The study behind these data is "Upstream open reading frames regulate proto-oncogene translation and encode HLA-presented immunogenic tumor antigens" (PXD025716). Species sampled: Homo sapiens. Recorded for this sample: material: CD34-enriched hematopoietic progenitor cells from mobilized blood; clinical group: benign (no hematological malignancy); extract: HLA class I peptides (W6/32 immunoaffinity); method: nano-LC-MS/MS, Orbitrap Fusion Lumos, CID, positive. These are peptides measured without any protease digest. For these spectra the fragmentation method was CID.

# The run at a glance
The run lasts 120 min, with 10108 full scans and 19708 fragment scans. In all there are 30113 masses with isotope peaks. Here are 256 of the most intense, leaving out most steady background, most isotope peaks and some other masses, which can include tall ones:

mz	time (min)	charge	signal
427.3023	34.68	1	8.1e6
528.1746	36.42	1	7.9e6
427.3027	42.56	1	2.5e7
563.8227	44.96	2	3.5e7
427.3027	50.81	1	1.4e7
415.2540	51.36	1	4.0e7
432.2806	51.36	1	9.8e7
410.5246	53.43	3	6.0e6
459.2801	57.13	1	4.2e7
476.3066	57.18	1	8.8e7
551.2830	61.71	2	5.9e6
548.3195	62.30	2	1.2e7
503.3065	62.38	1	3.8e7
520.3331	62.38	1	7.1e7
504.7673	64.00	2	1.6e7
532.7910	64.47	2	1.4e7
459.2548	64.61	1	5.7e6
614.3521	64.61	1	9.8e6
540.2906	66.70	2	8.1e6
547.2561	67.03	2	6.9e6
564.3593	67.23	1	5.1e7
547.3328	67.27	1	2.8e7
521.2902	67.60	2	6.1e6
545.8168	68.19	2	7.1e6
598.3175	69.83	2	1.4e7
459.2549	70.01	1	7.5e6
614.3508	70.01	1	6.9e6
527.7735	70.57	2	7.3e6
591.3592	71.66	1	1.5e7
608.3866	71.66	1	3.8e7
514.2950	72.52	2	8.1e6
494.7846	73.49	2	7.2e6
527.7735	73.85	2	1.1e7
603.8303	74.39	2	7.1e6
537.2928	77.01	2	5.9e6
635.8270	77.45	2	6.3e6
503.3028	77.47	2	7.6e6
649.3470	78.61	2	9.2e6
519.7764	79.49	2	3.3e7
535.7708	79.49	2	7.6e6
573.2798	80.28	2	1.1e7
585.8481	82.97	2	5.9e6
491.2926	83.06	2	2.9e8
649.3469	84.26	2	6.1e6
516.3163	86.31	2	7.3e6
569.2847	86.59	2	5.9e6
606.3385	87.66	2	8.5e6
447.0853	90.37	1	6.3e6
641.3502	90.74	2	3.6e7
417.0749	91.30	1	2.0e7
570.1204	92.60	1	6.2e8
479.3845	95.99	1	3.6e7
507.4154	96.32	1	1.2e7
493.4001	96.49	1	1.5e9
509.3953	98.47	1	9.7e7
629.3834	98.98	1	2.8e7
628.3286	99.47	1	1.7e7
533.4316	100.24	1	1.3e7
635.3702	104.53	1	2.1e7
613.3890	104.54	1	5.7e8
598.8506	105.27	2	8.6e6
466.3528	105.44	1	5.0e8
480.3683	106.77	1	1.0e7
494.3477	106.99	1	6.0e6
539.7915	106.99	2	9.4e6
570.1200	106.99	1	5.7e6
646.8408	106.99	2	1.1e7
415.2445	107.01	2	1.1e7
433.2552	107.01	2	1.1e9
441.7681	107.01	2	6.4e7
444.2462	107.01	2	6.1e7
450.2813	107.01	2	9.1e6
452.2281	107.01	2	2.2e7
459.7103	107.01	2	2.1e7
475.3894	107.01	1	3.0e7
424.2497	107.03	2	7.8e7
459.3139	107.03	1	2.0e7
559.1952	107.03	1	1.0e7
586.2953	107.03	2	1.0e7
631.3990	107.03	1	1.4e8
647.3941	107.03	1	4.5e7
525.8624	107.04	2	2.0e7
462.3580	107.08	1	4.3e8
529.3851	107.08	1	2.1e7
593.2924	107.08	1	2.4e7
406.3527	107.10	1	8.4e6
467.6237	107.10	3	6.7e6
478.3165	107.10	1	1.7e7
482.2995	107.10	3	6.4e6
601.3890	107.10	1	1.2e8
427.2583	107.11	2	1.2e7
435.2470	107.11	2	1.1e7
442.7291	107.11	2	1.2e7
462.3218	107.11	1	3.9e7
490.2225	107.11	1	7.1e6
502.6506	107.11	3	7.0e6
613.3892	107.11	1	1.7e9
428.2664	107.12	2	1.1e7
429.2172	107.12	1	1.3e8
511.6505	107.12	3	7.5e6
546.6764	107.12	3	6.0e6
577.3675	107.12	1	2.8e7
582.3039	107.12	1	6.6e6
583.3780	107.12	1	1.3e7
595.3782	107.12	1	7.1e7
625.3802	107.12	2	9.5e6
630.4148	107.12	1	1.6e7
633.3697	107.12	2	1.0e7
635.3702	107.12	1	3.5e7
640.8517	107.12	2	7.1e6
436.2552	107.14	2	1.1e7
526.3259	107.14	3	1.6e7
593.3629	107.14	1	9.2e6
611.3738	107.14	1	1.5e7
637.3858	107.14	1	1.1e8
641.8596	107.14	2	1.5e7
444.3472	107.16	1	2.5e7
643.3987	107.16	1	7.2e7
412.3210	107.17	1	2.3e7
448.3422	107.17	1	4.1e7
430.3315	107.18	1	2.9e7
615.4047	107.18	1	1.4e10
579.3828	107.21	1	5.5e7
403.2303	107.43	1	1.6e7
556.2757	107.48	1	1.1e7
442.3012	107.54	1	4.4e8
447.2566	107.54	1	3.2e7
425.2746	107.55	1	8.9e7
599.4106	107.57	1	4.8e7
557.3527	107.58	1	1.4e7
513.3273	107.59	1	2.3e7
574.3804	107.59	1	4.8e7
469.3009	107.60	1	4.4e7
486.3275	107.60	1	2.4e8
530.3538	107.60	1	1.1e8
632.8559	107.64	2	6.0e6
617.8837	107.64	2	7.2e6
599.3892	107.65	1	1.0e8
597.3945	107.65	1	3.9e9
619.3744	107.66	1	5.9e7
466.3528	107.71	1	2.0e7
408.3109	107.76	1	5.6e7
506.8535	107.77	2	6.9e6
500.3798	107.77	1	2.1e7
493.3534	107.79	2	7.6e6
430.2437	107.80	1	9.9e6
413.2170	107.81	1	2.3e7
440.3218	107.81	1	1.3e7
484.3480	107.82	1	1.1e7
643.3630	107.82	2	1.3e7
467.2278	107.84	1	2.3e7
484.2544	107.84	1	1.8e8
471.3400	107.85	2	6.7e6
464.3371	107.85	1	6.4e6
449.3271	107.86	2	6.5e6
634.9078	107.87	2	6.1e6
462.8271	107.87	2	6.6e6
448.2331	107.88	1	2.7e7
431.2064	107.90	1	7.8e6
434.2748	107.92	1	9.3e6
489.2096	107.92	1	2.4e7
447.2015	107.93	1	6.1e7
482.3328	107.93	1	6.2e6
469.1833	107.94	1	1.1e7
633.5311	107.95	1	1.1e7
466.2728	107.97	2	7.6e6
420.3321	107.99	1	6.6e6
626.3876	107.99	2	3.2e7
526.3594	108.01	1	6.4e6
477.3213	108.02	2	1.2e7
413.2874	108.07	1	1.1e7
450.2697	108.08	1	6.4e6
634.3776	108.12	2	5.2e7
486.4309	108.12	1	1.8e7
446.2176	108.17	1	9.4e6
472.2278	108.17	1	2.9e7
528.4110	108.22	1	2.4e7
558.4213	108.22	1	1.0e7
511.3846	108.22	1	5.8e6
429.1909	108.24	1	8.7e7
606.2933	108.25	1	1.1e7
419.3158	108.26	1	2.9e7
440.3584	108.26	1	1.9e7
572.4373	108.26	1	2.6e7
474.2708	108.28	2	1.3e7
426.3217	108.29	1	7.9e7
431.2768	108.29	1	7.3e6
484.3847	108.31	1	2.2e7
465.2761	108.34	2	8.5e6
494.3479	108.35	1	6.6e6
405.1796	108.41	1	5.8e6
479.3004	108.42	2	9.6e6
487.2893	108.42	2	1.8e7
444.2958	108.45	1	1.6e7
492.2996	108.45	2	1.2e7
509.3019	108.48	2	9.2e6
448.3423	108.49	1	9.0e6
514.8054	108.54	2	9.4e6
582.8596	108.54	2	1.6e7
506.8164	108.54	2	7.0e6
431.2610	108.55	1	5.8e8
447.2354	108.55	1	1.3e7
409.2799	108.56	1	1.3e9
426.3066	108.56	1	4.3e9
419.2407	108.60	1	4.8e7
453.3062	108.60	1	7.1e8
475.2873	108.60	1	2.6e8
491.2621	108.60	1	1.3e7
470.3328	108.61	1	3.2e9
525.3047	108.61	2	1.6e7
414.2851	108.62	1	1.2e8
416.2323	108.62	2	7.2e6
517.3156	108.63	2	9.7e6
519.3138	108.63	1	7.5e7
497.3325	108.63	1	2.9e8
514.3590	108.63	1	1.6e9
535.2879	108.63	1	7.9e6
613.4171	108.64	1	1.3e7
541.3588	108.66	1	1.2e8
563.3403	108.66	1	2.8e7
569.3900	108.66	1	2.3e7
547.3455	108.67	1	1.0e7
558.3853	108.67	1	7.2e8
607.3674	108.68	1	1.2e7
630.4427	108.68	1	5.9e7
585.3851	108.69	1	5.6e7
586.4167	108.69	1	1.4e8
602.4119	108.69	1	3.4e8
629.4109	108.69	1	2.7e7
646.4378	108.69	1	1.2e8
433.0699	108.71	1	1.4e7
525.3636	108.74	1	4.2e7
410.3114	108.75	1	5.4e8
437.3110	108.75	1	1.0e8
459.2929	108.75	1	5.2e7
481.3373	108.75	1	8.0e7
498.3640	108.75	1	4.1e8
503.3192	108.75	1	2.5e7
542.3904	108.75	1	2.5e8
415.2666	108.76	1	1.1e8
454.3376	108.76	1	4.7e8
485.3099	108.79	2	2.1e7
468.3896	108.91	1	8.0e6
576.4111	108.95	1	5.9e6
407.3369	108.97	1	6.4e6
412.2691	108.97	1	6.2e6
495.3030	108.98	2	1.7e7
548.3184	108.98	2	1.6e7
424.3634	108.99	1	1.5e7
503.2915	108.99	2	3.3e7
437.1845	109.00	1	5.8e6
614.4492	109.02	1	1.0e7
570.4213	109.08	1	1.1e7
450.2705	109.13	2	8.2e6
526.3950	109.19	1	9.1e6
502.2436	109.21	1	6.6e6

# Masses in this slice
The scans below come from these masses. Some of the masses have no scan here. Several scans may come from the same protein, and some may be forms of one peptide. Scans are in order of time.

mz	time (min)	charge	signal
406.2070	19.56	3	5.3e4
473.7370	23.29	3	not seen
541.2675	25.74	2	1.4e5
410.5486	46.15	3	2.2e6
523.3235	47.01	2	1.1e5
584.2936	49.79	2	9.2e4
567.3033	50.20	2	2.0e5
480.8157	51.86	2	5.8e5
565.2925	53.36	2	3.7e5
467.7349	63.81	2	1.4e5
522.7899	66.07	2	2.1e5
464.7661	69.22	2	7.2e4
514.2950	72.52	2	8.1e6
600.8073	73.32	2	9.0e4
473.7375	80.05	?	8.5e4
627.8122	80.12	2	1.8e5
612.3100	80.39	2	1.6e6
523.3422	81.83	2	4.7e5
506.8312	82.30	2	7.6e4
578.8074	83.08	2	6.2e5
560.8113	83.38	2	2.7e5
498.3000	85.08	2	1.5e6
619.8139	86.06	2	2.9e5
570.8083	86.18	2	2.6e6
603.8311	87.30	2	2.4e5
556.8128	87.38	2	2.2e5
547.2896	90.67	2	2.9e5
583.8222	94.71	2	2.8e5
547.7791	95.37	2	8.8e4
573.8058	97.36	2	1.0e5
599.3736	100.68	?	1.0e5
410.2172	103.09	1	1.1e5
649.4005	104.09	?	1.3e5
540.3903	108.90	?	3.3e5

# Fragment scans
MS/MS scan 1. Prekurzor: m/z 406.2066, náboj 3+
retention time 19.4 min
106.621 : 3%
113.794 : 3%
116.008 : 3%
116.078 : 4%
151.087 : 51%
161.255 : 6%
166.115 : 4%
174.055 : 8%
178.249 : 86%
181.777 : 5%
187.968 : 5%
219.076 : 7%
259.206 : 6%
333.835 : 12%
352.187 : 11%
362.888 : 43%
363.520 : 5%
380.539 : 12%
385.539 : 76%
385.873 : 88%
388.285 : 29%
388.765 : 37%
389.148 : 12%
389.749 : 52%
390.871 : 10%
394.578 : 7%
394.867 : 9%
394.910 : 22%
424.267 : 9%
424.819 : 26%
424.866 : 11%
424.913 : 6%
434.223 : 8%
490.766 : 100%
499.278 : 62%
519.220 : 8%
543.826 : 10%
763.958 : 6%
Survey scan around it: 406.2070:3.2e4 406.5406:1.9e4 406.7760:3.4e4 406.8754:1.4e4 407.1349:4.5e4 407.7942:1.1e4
Proposed peptides: not identified

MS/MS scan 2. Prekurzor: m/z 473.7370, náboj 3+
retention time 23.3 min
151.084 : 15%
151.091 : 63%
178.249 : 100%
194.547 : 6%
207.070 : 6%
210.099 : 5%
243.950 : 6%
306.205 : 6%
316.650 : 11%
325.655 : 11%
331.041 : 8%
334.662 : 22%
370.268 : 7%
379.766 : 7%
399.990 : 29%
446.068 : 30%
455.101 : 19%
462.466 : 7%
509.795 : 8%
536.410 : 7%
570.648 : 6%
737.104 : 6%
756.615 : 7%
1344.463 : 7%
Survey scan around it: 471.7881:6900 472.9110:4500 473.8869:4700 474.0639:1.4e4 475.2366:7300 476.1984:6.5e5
Proposed peptides: no reliable match

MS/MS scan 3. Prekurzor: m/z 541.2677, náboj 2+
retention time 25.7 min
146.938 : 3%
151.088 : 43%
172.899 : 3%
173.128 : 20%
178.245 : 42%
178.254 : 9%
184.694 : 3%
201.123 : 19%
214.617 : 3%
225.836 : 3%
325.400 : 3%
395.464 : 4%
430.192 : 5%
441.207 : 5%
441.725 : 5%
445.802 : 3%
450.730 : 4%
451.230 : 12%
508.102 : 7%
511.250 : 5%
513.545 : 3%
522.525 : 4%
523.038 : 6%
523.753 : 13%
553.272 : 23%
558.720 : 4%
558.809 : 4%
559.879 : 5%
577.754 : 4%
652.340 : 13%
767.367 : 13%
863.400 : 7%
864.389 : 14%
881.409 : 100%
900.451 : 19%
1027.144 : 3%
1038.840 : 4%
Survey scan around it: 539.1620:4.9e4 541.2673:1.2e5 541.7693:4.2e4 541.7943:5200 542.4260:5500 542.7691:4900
Proposed peptides:
1. TVNDVRNTY (0.99)
Assignments: 881.41 = y7 | 553.27 = y4 | 173.13 = a2 | 201.12 = b2 | 900.45 = b8 | 864.39 = y7-NH3 | 652.34 = y5 | 767.37 = y6 | 863.40 = y7-H2O | 441.21 = y7(2+) | 430.19 = b4 | 511.25 = b5-H2O | 441.73 = b8-H2O(2+) | 450.73 = b8(2+)

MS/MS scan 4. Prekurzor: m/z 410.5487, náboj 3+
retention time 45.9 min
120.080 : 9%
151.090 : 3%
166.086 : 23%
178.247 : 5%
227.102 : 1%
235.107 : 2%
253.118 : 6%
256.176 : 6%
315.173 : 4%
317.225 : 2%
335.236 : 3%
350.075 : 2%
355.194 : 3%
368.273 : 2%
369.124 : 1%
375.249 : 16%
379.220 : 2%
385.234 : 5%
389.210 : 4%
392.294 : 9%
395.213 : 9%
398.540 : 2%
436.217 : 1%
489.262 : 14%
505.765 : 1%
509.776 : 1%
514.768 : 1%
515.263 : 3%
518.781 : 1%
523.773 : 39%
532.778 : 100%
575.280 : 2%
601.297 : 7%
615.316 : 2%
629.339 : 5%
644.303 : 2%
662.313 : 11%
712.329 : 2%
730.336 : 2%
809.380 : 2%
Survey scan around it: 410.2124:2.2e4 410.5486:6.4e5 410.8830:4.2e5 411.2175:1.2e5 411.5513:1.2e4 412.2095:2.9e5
Proposed peptides:
1. RVFPEKGYSF (0.99)
Assignments: 532.78 = b9(2+) | 523.77 = b9-H2O(2+) | 166.09 = y1 | 375.25 = a3 | 489.26 = b8(2+) | 662.31 = internal PEKGYS | 120.08 = b2-NH3(2+) | 601.30 = y5 | 256.18 = b2 | 253.12 = y2 | 629.34 = b5 | 385.23 = b3-H2O | 315.17 = b5(2+) | 355.19 = internal PEK | 730.34 = y6 | 712.33 = y6-H2O | 809.38 = y7-H2O | 575.28 = internal PEKGY | 379.22 = b6(2+) | 235.11 = y2-H2O | 615.32 = precursor(2+) | 436.22 = internal KGYS | 227.10 = internal PE

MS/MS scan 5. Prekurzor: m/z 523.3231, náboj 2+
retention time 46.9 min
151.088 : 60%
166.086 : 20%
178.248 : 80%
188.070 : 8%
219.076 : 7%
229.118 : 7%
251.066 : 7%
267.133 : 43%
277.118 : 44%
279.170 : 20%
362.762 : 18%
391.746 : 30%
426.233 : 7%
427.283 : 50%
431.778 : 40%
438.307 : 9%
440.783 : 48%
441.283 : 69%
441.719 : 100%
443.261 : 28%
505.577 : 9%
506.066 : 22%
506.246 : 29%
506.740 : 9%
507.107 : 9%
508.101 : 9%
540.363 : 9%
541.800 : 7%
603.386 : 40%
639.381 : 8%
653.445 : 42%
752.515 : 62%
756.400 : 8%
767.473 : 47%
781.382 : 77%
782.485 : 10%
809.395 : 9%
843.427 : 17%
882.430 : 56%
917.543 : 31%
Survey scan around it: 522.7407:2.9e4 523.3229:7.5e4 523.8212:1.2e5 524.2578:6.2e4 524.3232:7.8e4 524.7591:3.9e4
Proposed peptides:
1. KTNVPVKLF (0.99)
Assignments: 440.78 = b8(2+) | 767.47 = b7 | 603.39 = y5 | 431.78 = b8-H2O(2+) | 917.54 = y8 | 443.26 = b4 | 166.09 = y1 | 279.17 = y2 | 438.31 = internal PVKL | 639.38 = b6 | 426.23 = b4-NH3

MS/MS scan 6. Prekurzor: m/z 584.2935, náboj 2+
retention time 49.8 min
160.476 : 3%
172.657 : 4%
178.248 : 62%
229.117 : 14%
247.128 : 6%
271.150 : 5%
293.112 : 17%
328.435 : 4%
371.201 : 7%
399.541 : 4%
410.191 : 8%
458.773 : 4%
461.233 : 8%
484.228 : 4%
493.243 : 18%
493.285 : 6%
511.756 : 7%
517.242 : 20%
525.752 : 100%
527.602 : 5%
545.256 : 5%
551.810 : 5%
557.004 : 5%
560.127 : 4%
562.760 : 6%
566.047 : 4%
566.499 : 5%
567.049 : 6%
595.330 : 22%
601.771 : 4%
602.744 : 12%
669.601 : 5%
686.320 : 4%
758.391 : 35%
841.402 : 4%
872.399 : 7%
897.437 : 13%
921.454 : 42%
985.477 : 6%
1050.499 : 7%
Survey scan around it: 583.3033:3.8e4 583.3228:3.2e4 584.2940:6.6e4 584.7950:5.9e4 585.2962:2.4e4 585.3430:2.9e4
Proposed peptides:
1. NRPNLYYEV (0.99)
Assignments: 525.75 = b8(2+) | 921.45 = b7 | 758.39 = b6 | 595.33 = b5 | 517.24 = b8-NH3(2+) | 293.11 = internal YE | 229.12 = y2-H2O | 897.44 = y7 | 410.19 = y3 | 461.23 = b7(2+) | 1050.50 = b8 | 247.13 = y2 | 271.15 = b2

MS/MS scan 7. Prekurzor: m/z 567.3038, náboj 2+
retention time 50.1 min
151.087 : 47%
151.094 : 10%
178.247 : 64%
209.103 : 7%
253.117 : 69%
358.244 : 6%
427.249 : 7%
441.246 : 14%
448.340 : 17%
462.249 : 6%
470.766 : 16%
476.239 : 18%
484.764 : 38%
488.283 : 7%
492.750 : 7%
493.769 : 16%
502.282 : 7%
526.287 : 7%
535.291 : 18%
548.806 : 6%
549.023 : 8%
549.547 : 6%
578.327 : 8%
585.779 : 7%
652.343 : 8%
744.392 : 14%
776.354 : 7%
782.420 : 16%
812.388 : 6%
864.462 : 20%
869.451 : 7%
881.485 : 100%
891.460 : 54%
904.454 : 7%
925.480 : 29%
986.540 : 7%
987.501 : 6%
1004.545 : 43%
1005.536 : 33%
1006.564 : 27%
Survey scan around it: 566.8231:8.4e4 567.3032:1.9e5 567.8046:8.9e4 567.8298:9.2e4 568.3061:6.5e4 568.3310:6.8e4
Proposed peptides:
1. KTKGYGFVSF (0.99)
Assignments: 881.49 = b8 | 253.12 = y2 | 484.76 = b9(2+) | 864.46 = b8-NH3 | 782.42 = b7 | 441.25 = b8(2+) | 578.33 = b5 | 904.45 = y8 | 776.35 = y7 | 358.24 = b3

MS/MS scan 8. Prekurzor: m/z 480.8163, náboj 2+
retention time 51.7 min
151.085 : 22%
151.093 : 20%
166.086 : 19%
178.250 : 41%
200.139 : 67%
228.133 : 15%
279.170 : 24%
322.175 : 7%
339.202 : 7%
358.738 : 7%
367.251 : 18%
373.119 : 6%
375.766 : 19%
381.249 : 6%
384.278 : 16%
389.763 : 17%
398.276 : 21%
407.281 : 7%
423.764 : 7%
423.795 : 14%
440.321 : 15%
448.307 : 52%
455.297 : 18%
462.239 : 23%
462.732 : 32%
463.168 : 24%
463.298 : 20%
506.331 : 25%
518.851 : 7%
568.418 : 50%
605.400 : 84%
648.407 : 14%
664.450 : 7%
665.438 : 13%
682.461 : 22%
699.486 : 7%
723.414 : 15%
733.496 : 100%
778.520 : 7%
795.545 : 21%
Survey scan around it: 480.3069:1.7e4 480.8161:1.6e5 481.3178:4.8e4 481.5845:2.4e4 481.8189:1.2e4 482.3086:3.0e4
Proposed peptides:
1. NLKVKVLF (0.99)
Assignments: 733.50 = y6 | 605.40 = y5 | 200.14 = a2 | 506.33 = y4 | 279.17 = y2 | 682.46 = b6 | 795.55 = b7 | 398.28 = b7(2+) | 166.09 = y1 | 367.25 = y6(2+) | 455.30 = b4 | 389.76 = b7-NH3(2+) | 228.13 = b2 | 440.32 = internal VKVL | 423.80 = y7(2+) | 665.44 = b6-NH3 | 664.45 = b6-H2O | 358.74 = y6-NH3(2+) | 778.52 = b7-NH3 | 339.20 = b3-NH3

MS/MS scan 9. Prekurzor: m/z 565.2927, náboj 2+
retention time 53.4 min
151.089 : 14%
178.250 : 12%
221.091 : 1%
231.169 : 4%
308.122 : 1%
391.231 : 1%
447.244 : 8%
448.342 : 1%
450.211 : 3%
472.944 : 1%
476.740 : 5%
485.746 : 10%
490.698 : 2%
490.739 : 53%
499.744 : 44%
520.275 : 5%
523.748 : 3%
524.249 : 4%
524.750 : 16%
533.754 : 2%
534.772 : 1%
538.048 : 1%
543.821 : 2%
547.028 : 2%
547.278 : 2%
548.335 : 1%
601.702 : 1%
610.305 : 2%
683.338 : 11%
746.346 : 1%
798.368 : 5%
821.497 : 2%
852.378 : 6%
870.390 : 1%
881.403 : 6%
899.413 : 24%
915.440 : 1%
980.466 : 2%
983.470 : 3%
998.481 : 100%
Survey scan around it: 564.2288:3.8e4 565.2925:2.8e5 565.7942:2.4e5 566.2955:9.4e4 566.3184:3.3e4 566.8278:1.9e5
Proposed peptides:
1. KVYEYDTVI (0.99)
Assignments: 998.48 = b8 | 490.74 = b8-H2O(2+) | 499.74 = b8(2+) | 899.41 = b7 | 683.34 = b5 | 447.24 = y4 | 881.40 = b7-H2O | 520.28 = b4 | 798.37 = b6 | 231.17 = y2 | 983.47 = y8-H2O | 450.21 = b7(2+) | 610.31 = y5 | 980.47 = b8-H2O | 391.23 = b3

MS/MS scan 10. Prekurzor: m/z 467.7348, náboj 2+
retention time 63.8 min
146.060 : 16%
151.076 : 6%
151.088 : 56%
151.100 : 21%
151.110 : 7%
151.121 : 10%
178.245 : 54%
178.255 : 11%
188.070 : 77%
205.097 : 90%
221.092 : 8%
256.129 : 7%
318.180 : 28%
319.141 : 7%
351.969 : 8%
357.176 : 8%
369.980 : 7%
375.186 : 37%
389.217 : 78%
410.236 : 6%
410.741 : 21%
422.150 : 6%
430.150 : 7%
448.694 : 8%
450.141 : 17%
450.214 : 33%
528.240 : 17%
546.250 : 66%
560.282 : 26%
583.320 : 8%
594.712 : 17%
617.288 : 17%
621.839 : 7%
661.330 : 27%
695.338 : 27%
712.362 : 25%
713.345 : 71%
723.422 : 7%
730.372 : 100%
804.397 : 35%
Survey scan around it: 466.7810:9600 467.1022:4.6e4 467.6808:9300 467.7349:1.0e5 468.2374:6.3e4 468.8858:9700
Proposed peptides:
1. SSVTGNALW (0.99)
Assignments: 730.37 = b8 | 205.10 = y1 | 389.22 = y3 | 713.35 = b8-NH3 | 546.25 = b6 | 375.19 = b4 | 318.18 = y2 | 661.33 = y6 | 560.28 = y5 | 712.36 = b8-H2O | 528.24 = b6-H2O | 617.29 = b7 | 357.18 = b4-H2O | 256.13 = b3-H2O

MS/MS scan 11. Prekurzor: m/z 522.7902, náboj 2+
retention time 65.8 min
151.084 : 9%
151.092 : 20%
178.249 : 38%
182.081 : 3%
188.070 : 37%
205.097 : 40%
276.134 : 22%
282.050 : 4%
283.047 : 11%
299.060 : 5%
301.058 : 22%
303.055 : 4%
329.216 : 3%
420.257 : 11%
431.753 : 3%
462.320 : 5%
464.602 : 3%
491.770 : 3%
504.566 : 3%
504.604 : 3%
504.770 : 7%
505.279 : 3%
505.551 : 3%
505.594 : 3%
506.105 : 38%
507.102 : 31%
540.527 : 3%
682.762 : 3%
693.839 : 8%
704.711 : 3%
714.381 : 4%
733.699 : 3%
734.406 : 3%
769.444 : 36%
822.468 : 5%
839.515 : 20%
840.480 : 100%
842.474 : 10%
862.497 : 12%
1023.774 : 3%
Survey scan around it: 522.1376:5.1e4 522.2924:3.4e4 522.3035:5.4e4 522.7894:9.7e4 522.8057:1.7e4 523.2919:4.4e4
Proposed peptides:
1. TTKPDLLAW (0.99)
Assignments: 840.48 = b8 | 205.10 = y1 | 769.44 = b7 | 276.13 = y2 | 842.47 = y7 | 822.47 = b8-H2O | 714.38 = y6

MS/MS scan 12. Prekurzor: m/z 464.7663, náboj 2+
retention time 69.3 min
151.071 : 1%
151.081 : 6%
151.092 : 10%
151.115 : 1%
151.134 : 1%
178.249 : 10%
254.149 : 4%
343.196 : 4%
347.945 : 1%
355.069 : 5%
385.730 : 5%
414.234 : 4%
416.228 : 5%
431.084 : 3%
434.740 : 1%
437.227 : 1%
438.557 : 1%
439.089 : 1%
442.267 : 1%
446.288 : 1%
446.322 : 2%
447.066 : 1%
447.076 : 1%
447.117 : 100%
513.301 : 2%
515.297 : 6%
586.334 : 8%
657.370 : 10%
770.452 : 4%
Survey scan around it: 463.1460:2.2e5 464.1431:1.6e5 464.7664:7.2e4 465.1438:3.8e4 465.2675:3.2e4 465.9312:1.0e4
Proposed peptides:
1. ASLAAVHLF (0.99)
Assignments: 657.37 = y6 | 586.33 = y5 | 515.30 = y4 | 416.23 = y3 | 385.73 = y7(2+) | 414.23 = b5 | 770.45 = y7 | 343.20 = b4 | 254.15 = b3-H2O | 513.30 = b6

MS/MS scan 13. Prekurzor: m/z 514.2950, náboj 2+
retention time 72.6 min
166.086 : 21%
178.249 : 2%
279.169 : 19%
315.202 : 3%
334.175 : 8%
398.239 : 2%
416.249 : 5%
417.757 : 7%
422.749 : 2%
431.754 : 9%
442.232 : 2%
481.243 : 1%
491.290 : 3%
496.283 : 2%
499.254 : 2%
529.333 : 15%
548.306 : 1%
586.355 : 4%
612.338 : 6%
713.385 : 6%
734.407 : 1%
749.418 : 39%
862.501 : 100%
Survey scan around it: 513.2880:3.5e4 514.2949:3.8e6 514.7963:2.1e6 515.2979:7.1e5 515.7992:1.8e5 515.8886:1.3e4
Proposed peptides:
1. KSVTLGYLF (0.99)
Assignments: 862.50 = b8 | 749.42 = b7 | 166.09 = y1 | 279.17 = y2 | 529.33 = b5 | 431.75 = b8(2+) | 334.18 = internal LGY | 713.39 = y6 | 612.34 = y5 | 416.25 = b4 | 586.36 = b6 | 315.20 = b3 | 499.25 = y4 | 422.75 = b8-H2O(2+) | 398.24 = b4-H2O | 442.23 = y3 | 481.24 = y4-H2O

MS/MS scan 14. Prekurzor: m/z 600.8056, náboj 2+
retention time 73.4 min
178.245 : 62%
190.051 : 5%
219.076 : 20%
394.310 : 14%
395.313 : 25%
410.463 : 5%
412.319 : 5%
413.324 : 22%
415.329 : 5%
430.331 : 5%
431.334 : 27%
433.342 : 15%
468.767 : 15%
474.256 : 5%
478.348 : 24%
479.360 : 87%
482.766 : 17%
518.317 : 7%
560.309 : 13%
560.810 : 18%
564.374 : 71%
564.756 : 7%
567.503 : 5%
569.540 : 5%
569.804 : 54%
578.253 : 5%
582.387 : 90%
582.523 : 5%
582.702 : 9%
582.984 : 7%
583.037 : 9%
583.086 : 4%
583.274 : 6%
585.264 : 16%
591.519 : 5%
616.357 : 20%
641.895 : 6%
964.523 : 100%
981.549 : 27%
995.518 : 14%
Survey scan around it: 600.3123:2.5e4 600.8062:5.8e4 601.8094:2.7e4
Proposed peptides: none found

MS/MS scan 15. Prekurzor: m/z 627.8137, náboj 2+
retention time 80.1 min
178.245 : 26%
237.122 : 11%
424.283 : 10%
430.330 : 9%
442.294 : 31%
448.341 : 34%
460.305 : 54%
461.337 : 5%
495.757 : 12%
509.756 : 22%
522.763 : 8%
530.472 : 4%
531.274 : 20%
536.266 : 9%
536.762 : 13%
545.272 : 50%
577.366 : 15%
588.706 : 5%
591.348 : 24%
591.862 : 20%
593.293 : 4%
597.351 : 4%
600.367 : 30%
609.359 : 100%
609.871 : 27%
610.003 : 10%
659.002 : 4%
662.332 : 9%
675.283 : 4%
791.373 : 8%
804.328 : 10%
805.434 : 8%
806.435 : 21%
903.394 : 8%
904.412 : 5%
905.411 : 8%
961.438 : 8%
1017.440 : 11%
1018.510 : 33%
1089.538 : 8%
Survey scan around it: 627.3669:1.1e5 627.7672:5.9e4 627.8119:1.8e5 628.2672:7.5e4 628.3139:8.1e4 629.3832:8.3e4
Proposed peptides:
1. KM(+15.99)WSIENIAF (0.99)
Assignments: 545.27 = b9(2+) | 1018.51 = b8 | 509.76 = b8(2+) | 536.76 = b9-NH3(2+) | 237.12 = y2 | 536.27 = b9-H2O(2+) | 662.33 = b5 | 791.37 = b6 | 1089.54 = b9 | 905.41 = b7 | 593.29 = y5

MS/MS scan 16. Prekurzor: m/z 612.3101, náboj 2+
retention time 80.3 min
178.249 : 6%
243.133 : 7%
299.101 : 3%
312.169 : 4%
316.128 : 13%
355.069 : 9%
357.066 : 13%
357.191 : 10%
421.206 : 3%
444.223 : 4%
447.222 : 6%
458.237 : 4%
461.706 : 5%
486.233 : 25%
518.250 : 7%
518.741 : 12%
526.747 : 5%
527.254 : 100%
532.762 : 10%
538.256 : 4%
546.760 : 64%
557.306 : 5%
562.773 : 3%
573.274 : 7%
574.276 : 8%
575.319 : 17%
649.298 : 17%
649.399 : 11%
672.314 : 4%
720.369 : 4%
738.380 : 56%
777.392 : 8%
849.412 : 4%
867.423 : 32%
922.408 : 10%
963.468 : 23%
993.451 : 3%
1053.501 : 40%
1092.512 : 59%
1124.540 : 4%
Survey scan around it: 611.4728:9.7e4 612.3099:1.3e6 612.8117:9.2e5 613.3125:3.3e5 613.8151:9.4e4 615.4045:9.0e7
Proposed peptides:
1. VAWEYKWEL (0.99)
Assignments: 527.25 = y7(2+) | 546.76 = b8(2+) | 1092.51 = b8 | 738.38 = y5 | 1053.50 = y7 | 867.42 = y6 | 486.23 = b4 | 963.47 = b7 | 649.30 = b5 | 575.32 = y4 | 316.13 = internal WE | 518.74 = y7-NH3(2+) | 357.19 = b3 | 777.39 = b6 | 518.25 = y7-H2O(2+) | 243.13 = y2-H2O | 447.22 = y3 | 557.31 = y4-H2O | 720.37 = y5-H2O | 1124.54 = y8 | 458.24 = a4 | 849.41 = y6-H2O | 444.22 = internal KWE | 562.77 = y8(2+) | 421.21 = internal EYK

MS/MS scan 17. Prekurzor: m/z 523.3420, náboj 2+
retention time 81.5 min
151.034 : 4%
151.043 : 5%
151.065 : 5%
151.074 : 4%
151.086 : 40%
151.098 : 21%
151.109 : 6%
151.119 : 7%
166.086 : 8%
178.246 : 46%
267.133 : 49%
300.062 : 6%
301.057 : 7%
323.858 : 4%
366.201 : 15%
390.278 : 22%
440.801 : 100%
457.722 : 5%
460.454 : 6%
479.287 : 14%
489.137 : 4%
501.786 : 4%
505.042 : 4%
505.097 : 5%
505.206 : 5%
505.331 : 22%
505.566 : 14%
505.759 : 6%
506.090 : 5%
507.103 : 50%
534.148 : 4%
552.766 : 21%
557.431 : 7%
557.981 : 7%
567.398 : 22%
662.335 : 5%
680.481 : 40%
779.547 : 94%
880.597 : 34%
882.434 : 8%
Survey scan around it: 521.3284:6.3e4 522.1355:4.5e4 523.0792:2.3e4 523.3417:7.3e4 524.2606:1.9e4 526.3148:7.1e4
Proposed peptides:
1. RVLVVIVTF (0.99)
Assignments: 440.80 = b8(2+) | 779.55 = b7 | 267.13 = y2 | 680.48 = b6 | 880.60 = b8 | 567.40 = b5 | 390.28 = b7(2+) | 366.20 = y3 | 479.29 = y4 | 166.09 = y1

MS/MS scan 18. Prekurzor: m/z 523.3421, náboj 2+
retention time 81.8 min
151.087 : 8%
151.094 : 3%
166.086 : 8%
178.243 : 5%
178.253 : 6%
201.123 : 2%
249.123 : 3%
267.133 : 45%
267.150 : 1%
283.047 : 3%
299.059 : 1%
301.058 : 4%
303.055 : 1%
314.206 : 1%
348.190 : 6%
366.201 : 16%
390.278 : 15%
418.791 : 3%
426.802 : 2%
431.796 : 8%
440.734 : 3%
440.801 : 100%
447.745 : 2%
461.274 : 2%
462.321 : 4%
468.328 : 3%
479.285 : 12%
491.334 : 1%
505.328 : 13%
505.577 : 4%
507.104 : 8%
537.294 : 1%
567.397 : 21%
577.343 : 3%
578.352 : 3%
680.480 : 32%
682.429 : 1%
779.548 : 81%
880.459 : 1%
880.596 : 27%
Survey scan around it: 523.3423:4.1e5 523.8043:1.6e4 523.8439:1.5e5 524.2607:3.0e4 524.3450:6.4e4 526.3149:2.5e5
Same precursor as scan 17 and at about the same time. The peaks in common include scan 17's b7, b7(2+), b8, b8(2+), y1, y2, y3 and y4.
Proposed peptides:
1. RVLVVIVTF (0.99)
Assignments: 440.80 = b8(2+) | 779.55 = b7 | 267.13 = y2 | 680.48 = b6 | 880.60 = b8 | 567.40 = b5 | 366.20 = y3 | 390.28 = b7(2+) | 479.29 = y4 | 166.09 = y1 | 431.80 = b8-H2O(2+) | 348.19 = y3-H2O | 578.35 = y5 | 468.33 = b4 | 249.12 = y2-H2O | 201.12 = internal VT | 461.27 = y4-H2O | 314.21 = internal IVT

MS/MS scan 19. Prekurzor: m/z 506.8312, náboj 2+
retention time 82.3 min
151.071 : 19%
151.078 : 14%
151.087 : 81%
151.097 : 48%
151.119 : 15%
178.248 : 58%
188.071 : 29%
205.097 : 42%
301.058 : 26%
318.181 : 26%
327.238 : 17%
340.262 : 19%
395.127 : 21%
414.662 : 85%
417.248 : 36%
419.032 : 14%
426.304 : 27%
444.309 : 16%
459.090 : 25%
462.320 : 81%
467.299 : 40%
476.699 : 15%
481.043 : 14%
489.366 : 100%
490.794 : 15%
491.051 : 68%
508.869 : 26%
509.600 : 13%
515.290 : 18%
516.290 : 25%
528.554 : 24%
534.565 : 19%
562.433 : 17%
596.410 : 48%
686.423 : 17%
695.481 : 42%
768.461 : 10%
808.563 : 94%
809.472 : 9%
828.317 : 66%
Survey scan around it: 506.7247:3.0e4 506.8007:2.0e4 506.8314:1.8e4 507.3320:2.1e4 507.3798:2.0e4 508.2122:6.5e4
Proposed peptides:
1. KVVVGIVLW (0.99)
Assignments: 808.56 = b8 | 596.41 = b6 | 695.48 = b7 | 205.10 = y1 | 417.25 = y3 | 426.30 = b4 | 318.18 = y2 | 686.42 = y6 | 327.24 = b3

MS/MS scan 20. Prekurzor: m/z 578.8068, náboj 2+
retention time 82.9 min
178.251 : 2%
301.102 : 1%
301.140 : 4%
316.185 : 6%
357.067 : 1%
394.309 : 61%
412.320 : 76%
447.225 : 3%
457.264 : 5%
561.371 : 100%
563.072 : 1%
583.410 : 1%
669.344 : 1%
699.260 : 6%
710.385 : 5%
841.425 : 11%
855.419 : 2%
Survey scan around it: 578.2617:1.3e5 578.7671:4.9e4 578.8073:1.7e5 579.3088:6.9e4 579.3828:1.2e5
Proposed peptides:
1. KTFSFVMPSL (0.60)
Assignments: 841.43 = b7 | 316.19 = y3 | 710.39 = b6 | 447.23 = y4

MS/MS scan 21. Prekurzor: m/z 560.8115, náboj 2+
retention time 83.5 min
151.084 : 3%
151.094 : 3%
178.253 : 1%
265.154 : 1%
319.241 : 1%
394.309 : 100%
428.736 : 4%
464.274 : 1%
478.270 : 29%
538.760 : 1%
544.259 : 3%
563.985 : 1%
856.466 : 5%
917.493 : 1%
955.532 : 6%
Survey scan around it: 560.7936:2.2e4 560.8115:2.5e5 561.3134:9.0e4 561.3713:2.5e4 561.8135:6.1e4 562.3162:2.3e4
Proposed peptides:
1. RTWVAELVF (0.90)
Assignments: 478.27 = b8(2+) | 955.53 = b8 | 856.47 = b7 | 428.74 = b7(2+) | 265.15 = y2

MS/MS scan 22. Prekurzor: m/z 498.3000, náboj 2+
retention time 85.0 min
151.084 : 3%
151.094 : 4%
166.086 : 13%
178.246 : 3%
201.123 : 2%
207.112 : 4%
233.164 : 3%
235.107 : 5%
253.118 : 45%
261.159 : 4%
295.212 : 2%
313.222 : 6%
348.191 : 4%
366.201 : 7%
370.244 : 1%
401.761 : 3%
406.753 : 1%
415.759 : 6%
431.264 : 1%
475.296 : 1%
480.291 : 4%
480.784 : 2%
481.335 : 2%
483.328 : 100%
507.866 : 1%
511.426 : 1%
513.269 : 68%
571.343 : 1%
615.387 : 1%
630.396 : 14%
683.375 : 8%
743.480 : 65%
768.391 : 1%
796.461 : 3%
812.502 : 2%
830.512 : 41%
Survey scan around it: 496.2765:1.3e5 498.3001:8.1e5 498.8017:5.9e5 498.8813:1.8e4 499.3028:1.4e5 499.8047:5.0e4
Proposed peptides:
1. KAIGLFISF (0.99)
Assignments: 483.33 = b5 | 513.27 = y4 | 743.48 = b7 | 253.12 = y2 | 830.51 = b8 | 630.40 = b6 | 166.09 = y1 | 683.38 = y6 | 366.20 = y3 | 313.22 = b3 | 415.76 = b8(2+) | 235.11 = y2-H2O | 261.16 = internal LF | 348.19 = y3-H2O | 233.16 = b5-H2O(2+) | 796.46 = y7 | 812.50 = b8-H2O | 201.12 = internal IS | 295.21 = b3-H2O | 370.24 = b4 | 406.75 = b8-H2O(2+) | 431.26 = internal IGLF

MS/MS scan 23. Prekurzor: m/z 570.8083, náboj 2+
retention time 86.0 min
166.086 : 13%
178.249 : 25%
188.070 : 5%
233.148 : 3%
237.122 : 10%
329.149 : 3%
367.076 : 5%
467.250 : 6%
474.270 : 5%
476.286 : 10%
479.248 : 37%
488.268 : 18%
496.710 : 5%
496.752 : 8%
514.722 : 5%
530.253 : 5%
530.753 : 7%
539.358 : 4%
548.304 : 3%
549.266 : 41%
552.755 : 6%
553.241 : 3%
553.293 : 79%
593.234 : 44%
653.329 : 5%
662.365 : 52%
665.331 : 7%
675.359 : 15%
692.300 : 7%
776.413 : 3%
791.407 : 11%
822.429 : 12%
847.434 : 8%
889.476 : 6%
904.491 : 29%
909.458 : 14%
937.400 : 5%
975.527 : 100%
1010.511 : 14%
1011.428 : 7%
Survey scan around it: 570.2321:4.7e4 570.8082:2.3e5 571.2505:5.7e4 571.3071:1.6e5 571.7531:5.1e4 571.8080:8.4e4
Proposed peptides:
1. KLYAWELAF (0.99)
Assignments: 975.53 = b8 | 662.37 = b5 | 479.25 = y4 | 904.49 = b7 | 488.27 = b8(2+) | 166.09 = y1 | 791.41 = b6 | 237.12 = y2 | 476.29 = b4 | 665.33 = y5
Apparently also in the isolation window: KVFNWFSTL [z=2] - 233.15 = y2 | 467.25 = y4 | 653.33 = y5 | 675.36 = b5 | 822.43 = b6 | 909.46 = b7 | 1010.51 = b8

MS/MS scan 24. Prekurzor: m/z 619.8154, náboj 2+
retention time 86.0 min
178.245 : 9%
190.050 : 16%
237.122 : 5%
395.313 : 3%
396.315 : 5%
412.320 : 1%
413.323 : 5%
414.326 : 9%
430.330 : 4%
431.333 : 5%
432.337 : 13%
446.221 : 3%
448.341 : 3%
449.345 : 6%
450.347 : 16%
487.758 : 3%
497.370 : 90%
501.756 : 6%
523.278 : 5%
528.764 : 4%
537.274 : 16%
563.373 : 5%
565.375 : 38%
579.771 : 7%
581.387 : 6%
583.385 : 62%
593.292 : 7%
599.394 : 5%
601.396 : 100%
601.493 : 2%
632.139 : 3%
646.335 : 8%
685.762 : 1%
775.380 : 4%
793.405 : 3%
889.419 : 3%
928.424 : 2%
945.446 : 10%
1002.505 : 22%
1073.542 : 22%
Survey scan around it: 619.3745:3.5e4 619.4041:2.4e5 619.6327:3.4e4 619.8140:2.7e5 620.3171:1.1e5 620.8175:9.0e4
Compared with scan 15, the neutral mass is about 16.00 Da lighter. The peaks in common include that scan's y2 and y5. Moved by the same mass, divided by the ion's charge: that scan's b5 to 646.34, b6 to 775.38, b7 to 889.42, b8 to 1002.51, b8(2+) to 501.76.
Proposed peptides:
1. KMWSIENIAF (0.99)
Assignments: 1002.51 = b8 | 1073.54 = b9 | 537.27 = b9(2+) | 646.34 = b5 | 593.29 = y5 | 501.76 = b8(2+) | 237.12 = y2 | 775.38 = b6 | 528.76 = b9-NH3(2+) | 889.42 = b7 | 793.41 = y7 | 446.22 = b3

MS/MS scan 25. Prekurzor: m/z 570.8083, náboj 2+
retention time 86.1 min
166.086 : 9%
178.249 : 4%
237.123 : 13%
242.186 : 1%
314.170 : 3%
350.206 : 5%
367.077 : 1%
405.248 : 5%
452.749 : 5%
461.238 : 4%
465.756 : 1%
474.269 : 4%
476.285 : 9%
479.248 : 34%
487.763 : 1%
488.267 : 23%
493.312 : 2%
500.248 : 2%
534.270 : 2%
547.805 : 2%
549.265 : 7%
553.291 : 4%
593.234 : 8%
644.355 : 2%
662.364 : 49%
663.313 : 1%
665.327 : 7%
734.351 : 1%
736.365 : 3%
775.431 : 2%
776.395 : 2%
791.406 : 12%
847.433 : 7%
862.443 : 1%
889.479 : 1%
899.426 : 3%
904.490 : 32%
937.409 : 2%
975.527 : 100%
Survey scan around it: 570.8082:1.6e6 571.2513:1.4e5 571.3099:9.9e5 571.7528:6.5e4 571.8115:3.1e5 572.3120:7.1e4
Same precursor as scan 23 and at about the same time. Recurring here: scan 23's b6, b7, b8, b8(2+), y1, y2, y4 and y5.
Proposed peptides:
1. KLYAWELAF (0.99)
Assignments: 975.53 = b8 | 662.36 = b5 | 479.25 = y4 | 904.49 = b7 | 488.27 = b8(2+) | 237.12 = y2 | 791.41 = b6 | 166.09 = y1 | 476.29 = b4 | 665.33 = y5 | 405.25 = b3 | 452.75 = b7(2+) | 350.21 = y3 | 461.24 = y4-H2O | 899.43 = y7 | 736.37 = y6 | 314.17 = internal ELA | 644.36 = b5-H2O | 534.27 = internal LYAW | 500.25 = internal AWEL | 242.19 = b2

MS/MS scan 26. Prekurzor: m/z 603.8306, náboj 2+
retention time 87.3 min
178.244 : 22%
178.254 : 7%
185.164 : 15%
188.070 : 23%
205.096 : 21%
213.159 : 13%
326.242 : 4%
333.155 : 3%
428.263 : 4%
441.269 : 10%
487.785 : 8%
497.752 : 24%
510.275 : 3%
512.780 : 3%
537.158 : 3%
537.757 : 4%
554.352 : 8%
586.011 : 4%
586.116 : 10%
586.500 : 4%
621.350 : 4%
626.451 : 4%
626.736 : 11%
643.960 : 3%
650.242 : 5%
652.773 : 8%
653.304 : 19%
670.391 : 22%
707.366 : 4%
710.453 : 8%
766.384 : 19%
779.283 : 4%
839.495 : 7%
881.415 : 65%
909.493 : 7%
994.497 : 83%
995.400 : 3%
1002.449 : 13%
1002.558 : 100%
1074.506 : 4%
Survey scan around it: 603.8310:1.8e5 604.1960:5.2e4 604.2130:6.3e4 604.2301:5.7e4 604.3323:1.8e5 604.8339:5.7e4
Proposed peptides:
1. VLIDIREYW (0.99)
Assignments: 1002.56 = b8 | 994.50 = y7 | 881.42 = y6 | 497.75 = y7(2+) | 205.10 = y1 | 653.30 = y4 | 766.38 = y5 | 185.16 = a2 | 213.16 = b2 | 441.27 = b4 | 710.45 = b6 | 554.35 = b5 | 839.50 = b7 | 326.24 = b3

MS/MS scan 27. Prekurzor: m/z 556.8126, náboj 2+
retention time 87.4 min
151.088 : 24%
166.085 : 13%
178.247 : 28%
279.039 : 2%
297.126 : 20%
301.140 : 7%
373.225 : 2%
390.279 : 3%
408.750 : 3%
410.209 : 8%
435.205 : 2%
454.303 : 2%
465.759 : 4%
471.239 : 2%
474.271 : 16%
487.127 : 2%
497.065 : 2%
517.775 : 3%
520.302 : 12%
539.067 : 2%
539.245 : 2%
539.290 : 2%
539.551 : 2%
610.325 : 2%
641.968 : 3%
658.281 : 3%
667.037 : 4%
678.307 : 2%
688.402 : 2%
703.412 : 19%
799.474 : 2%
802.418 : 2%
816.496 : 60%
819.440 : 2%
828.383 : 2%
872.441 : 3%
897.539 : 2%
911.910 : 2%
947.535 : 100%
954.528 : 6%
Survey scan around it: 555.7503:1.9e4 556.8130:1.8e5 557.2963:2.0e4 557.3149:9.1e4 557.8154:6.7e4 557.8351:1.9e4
Proposed peptides:
1. KIFNSILMF (0.99)
Assignments: 947.54 = b8 | 816.50 = b7 | 297.13 = y2 | 703.41 = b6 | 474.27 = b8(2+) | 166.09 = y1 | 410.21 = y3 | 465.76 = b8-NH3(2+) | 408.75 = b7(2+) | 610.33 = y5 | 799.47 = b7-NH3

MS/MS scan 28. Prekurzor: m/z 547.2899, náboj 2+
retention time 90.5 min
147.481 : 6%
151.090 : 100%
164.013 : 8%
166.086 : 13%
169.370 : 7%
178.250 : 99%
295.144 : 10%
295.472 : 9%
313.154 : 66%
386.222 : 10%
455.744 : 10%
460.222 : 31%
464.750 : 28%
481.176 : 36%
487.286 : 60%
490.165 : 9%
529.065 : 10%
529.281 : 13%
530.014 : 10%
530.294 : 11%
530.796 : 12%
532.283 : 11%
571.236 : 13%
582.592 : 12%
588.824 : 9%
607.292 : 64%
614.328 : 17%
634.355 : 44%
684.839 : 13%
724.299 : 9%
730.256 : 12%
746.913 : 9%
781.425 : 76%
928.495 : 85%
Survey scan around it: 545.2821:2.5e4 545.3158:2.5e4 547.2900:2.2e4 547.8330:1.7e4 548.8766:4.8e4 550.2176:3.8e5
Proposed peptides:
1. ASKTVFFFF (0.99)
Assignments: 928.50 = b8 | 781.43 = b7 | 313.15 = y2 | 607.29 = y4 | 487.29 = b5 | 634.36 = b6 | 460.22 = y3 | 464.75 = b8(2+) | 166.09 = y1 | 295.14 = y2-H2O | 455.74 = b8-H2O(2+)

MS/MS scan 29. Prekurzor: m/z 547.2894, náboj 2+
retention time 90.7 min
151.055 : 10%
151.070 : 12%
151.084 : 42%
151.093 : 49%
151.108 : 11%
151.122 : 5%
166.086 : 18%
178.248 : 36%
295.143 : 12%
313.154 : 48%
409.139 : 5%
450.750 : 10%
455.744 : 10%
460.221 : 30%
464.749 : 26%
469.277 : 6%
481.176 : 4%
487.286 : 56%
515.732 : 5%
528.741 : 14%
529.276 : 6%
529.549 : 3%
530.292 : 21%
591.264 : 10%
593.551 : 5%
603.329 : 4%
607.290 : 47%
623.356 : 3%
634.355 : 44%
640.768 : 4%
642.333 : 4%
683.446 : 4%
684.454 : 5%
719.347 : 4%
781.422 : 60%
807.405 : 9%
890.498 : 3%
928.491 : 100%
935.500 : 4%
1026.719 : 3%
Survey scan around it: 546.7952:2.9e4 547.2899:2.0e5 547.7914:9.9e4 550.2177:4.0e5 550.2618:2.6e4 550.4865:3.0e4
The same precursor as scan 28 and at about the same time. Recurring here: that scan's b6, b7, b8, b8(2+), y1, y2, y3 and y4.
Proposed peptides:
1. ASKTVFFFF (0.99)
Assignments: 928.49 = b8 | 781.42 = b7 | 487.29 = b5 | 313.15 = y2 | 607.29 = y4 | 634.36 = b6 | 460.22 = y3 | 464.75 = b8(2+) | 166.09 = y1 | 295.14 = y2-H2O | 455.74 = b8-H2O(2+) | 807.41 = y6 | 469.28 = b5-H2O | 935.50 = y7

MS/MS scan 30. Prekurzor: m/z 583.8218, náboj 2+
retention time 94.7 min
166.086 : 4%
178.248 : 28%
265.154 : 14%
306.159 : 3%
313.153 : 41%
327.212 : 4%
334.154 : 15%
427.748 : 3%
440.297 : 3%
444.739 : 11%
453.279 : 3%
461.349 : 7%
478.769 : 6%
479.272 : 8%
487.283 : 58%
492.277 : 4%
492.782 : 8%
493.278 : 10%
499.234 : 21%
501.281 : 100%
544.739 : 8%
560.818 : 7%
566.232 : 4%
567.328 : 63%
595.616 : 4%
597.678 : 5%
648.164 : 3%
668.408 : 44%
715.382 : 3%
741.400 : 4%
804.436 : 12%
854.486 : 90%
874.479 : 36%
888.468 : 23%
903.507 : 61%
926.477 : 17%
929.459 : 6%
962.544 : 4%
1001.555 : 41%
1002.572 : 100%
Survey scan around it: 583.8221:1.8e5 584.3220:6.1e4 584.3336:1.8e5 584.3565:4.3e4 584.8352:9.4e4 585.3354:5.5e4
Proposed peptides:
1. IGLREVWFF (0.99)
Assignments: 501.28 = b8(2+) | 854.49 = b7 | 668.41 = b6 | 313.15 = y2 | 1001.56 = b8 | 499.23 = y3 | 327.21 = internal GLR | 166.09 = y1 | 492.28 = b8-H2O(2+) | 427.75 = b7(2+) | 440.30 = b4

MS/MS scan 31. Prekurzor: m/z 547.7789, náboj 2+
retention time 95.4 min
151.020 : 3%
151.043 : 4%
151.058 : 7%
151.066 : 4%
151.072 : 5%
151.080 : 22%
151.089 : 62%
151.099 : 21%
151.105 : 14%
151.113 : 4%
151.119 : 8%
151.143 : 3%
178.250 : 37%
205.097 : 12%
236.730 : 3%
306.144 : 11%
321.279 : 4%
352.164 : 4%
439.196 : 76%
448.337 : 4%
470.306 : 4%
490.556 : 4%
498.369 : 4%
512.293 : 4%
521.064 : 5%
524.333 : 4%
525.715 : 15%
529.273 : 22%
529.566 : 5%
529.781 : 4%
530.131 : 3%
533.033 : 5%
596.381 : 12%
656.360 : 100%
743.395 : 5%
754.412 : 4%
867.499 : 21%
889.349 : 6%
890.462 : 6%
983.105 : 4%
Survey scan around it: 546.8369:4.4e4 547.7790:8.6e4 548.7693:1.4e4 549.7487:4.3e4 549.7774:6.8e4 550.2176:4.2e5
Proposed peptides:
1. TALQEISFW (0.90)
Assignments: 656.36 = b6 | 439.20 = y3 | 205.10 = y1 | 890.46 = b8 | 743.40 = b7 | 352.16 = y2

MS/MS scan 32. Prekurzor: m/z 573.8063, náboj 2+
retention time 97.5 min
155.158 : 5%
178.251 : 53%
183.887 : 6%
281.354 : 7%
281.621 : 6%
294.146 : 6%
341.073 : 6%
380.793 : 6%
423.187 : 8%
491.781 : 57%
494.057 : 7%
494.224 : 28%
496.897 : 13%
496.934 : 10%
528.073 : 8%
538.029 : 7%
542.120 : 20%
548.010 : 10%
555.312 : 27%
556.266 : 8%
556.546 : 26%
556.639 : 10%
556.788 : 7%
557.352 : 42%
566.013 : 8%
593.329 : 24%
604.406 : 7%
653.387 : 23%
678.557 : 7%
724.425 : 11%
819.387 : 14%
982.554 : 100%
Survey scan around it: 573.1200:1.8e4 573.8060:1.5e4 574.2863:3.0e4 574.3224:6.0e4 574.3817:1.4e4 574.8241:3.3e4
Proposed peptides:
1. LTLPDLAEQF (0.90)
Assignments: 494.22 = y4 | 653.39 = b6 | 819.39 = y7 | 724.43 = b7 | 423.19 = y3 | 294.15 = y2

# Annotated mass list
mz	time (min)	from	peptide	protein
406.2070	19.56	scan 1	unassigned	-
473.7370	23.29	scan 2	unassigned	-
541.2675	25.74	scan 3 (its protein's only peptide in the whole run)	TVNDVRNTY	MMRN1 (rests on one peptide)
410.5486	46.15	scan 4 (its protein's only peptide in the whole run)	RVFPEKGYSF	TIAL1 (rests on one peptide)
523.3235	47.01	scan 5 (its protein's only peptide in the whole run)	KTNVPVKLF	RALY (rests on one peptide)
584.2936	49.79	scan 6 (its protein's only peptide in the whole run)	NRPNLYYEV	RECQL (rests on one peptide)
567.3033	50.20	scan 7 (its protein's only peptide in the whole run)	KTKGYGFVSF	RBM42 (rests on one peptide)
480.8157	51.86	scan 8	NLKVKVLF	STAT1
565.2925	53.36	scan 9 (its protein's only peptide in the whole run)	KVYEYDTVI	COP1 (rests on one peptide)
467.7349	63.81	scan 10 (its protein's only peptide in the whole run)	SSVTGNALW	TERF2IP (rests on one peptide)
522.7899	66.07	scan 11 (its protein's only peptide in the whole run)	TTKPDLLAW	CBX4 (rests on one peptide)
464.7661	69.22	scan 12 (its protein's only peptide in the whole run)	ASLAAVHLF	VPS51 (rests on one peptide)
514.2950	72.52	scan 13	KSVTLGYLF	ADAR
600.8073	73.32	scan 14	unassigned	-
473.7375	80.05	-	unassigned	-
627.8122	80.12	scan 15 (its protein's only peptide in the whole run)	KM(+15.99)WSIENIAF	NAMPT (rests on one peptide)
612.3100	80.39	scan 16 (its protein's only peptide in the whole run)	VAWEYKWEL	TRIM68 (rests on one peptide)
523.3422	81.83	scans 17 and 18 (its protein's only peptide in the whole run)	RVLVVIVTF	SLC38A1 (rests on one peptide)
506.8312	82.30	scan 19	KVVVGIVLW	AIFM1
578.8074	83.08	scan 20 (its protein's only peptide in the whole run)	KTFSFVMPSL (uncertain)	SLC37A4, if the peptide is right (rests on one peptide)
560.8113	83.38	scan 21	RTWVAELVF	MED14
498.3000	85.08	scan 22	KAIGLFISF	ABCC1
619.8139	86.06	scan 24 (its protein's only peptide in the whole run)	KMWSIENIAF	NAMPT (rests on one peptide)
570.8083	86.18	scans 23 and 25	KLYAWELAF	ABCC1
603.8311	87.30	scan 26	VLIDIREYW	SUB1
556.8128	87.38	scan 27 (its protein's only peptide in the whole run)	KIFNSILMF	L3MBTL3 (rests on one peptide)
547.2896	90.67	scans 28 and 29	ASKTVFFFF	BTBD1
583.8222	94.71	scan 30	IGLREVWFF	MSN
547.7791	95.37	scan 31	TALQEISFW	DYNC1H1
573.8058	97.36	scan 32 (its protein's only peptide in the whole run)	LTLPDLAEQF	PIK3R1 (rests on one peptide)
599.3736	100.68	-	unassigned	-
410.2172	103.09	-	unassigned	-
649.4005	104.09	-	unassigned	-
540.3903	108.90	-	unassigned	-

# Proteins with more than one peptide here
- Scans 22, 23 and 25: 2 peptides of Multidrug resistance-associated protein 1 (ABCC1, P33527). These scans cover residues 516-524 and 968-976 of its 1531 residues.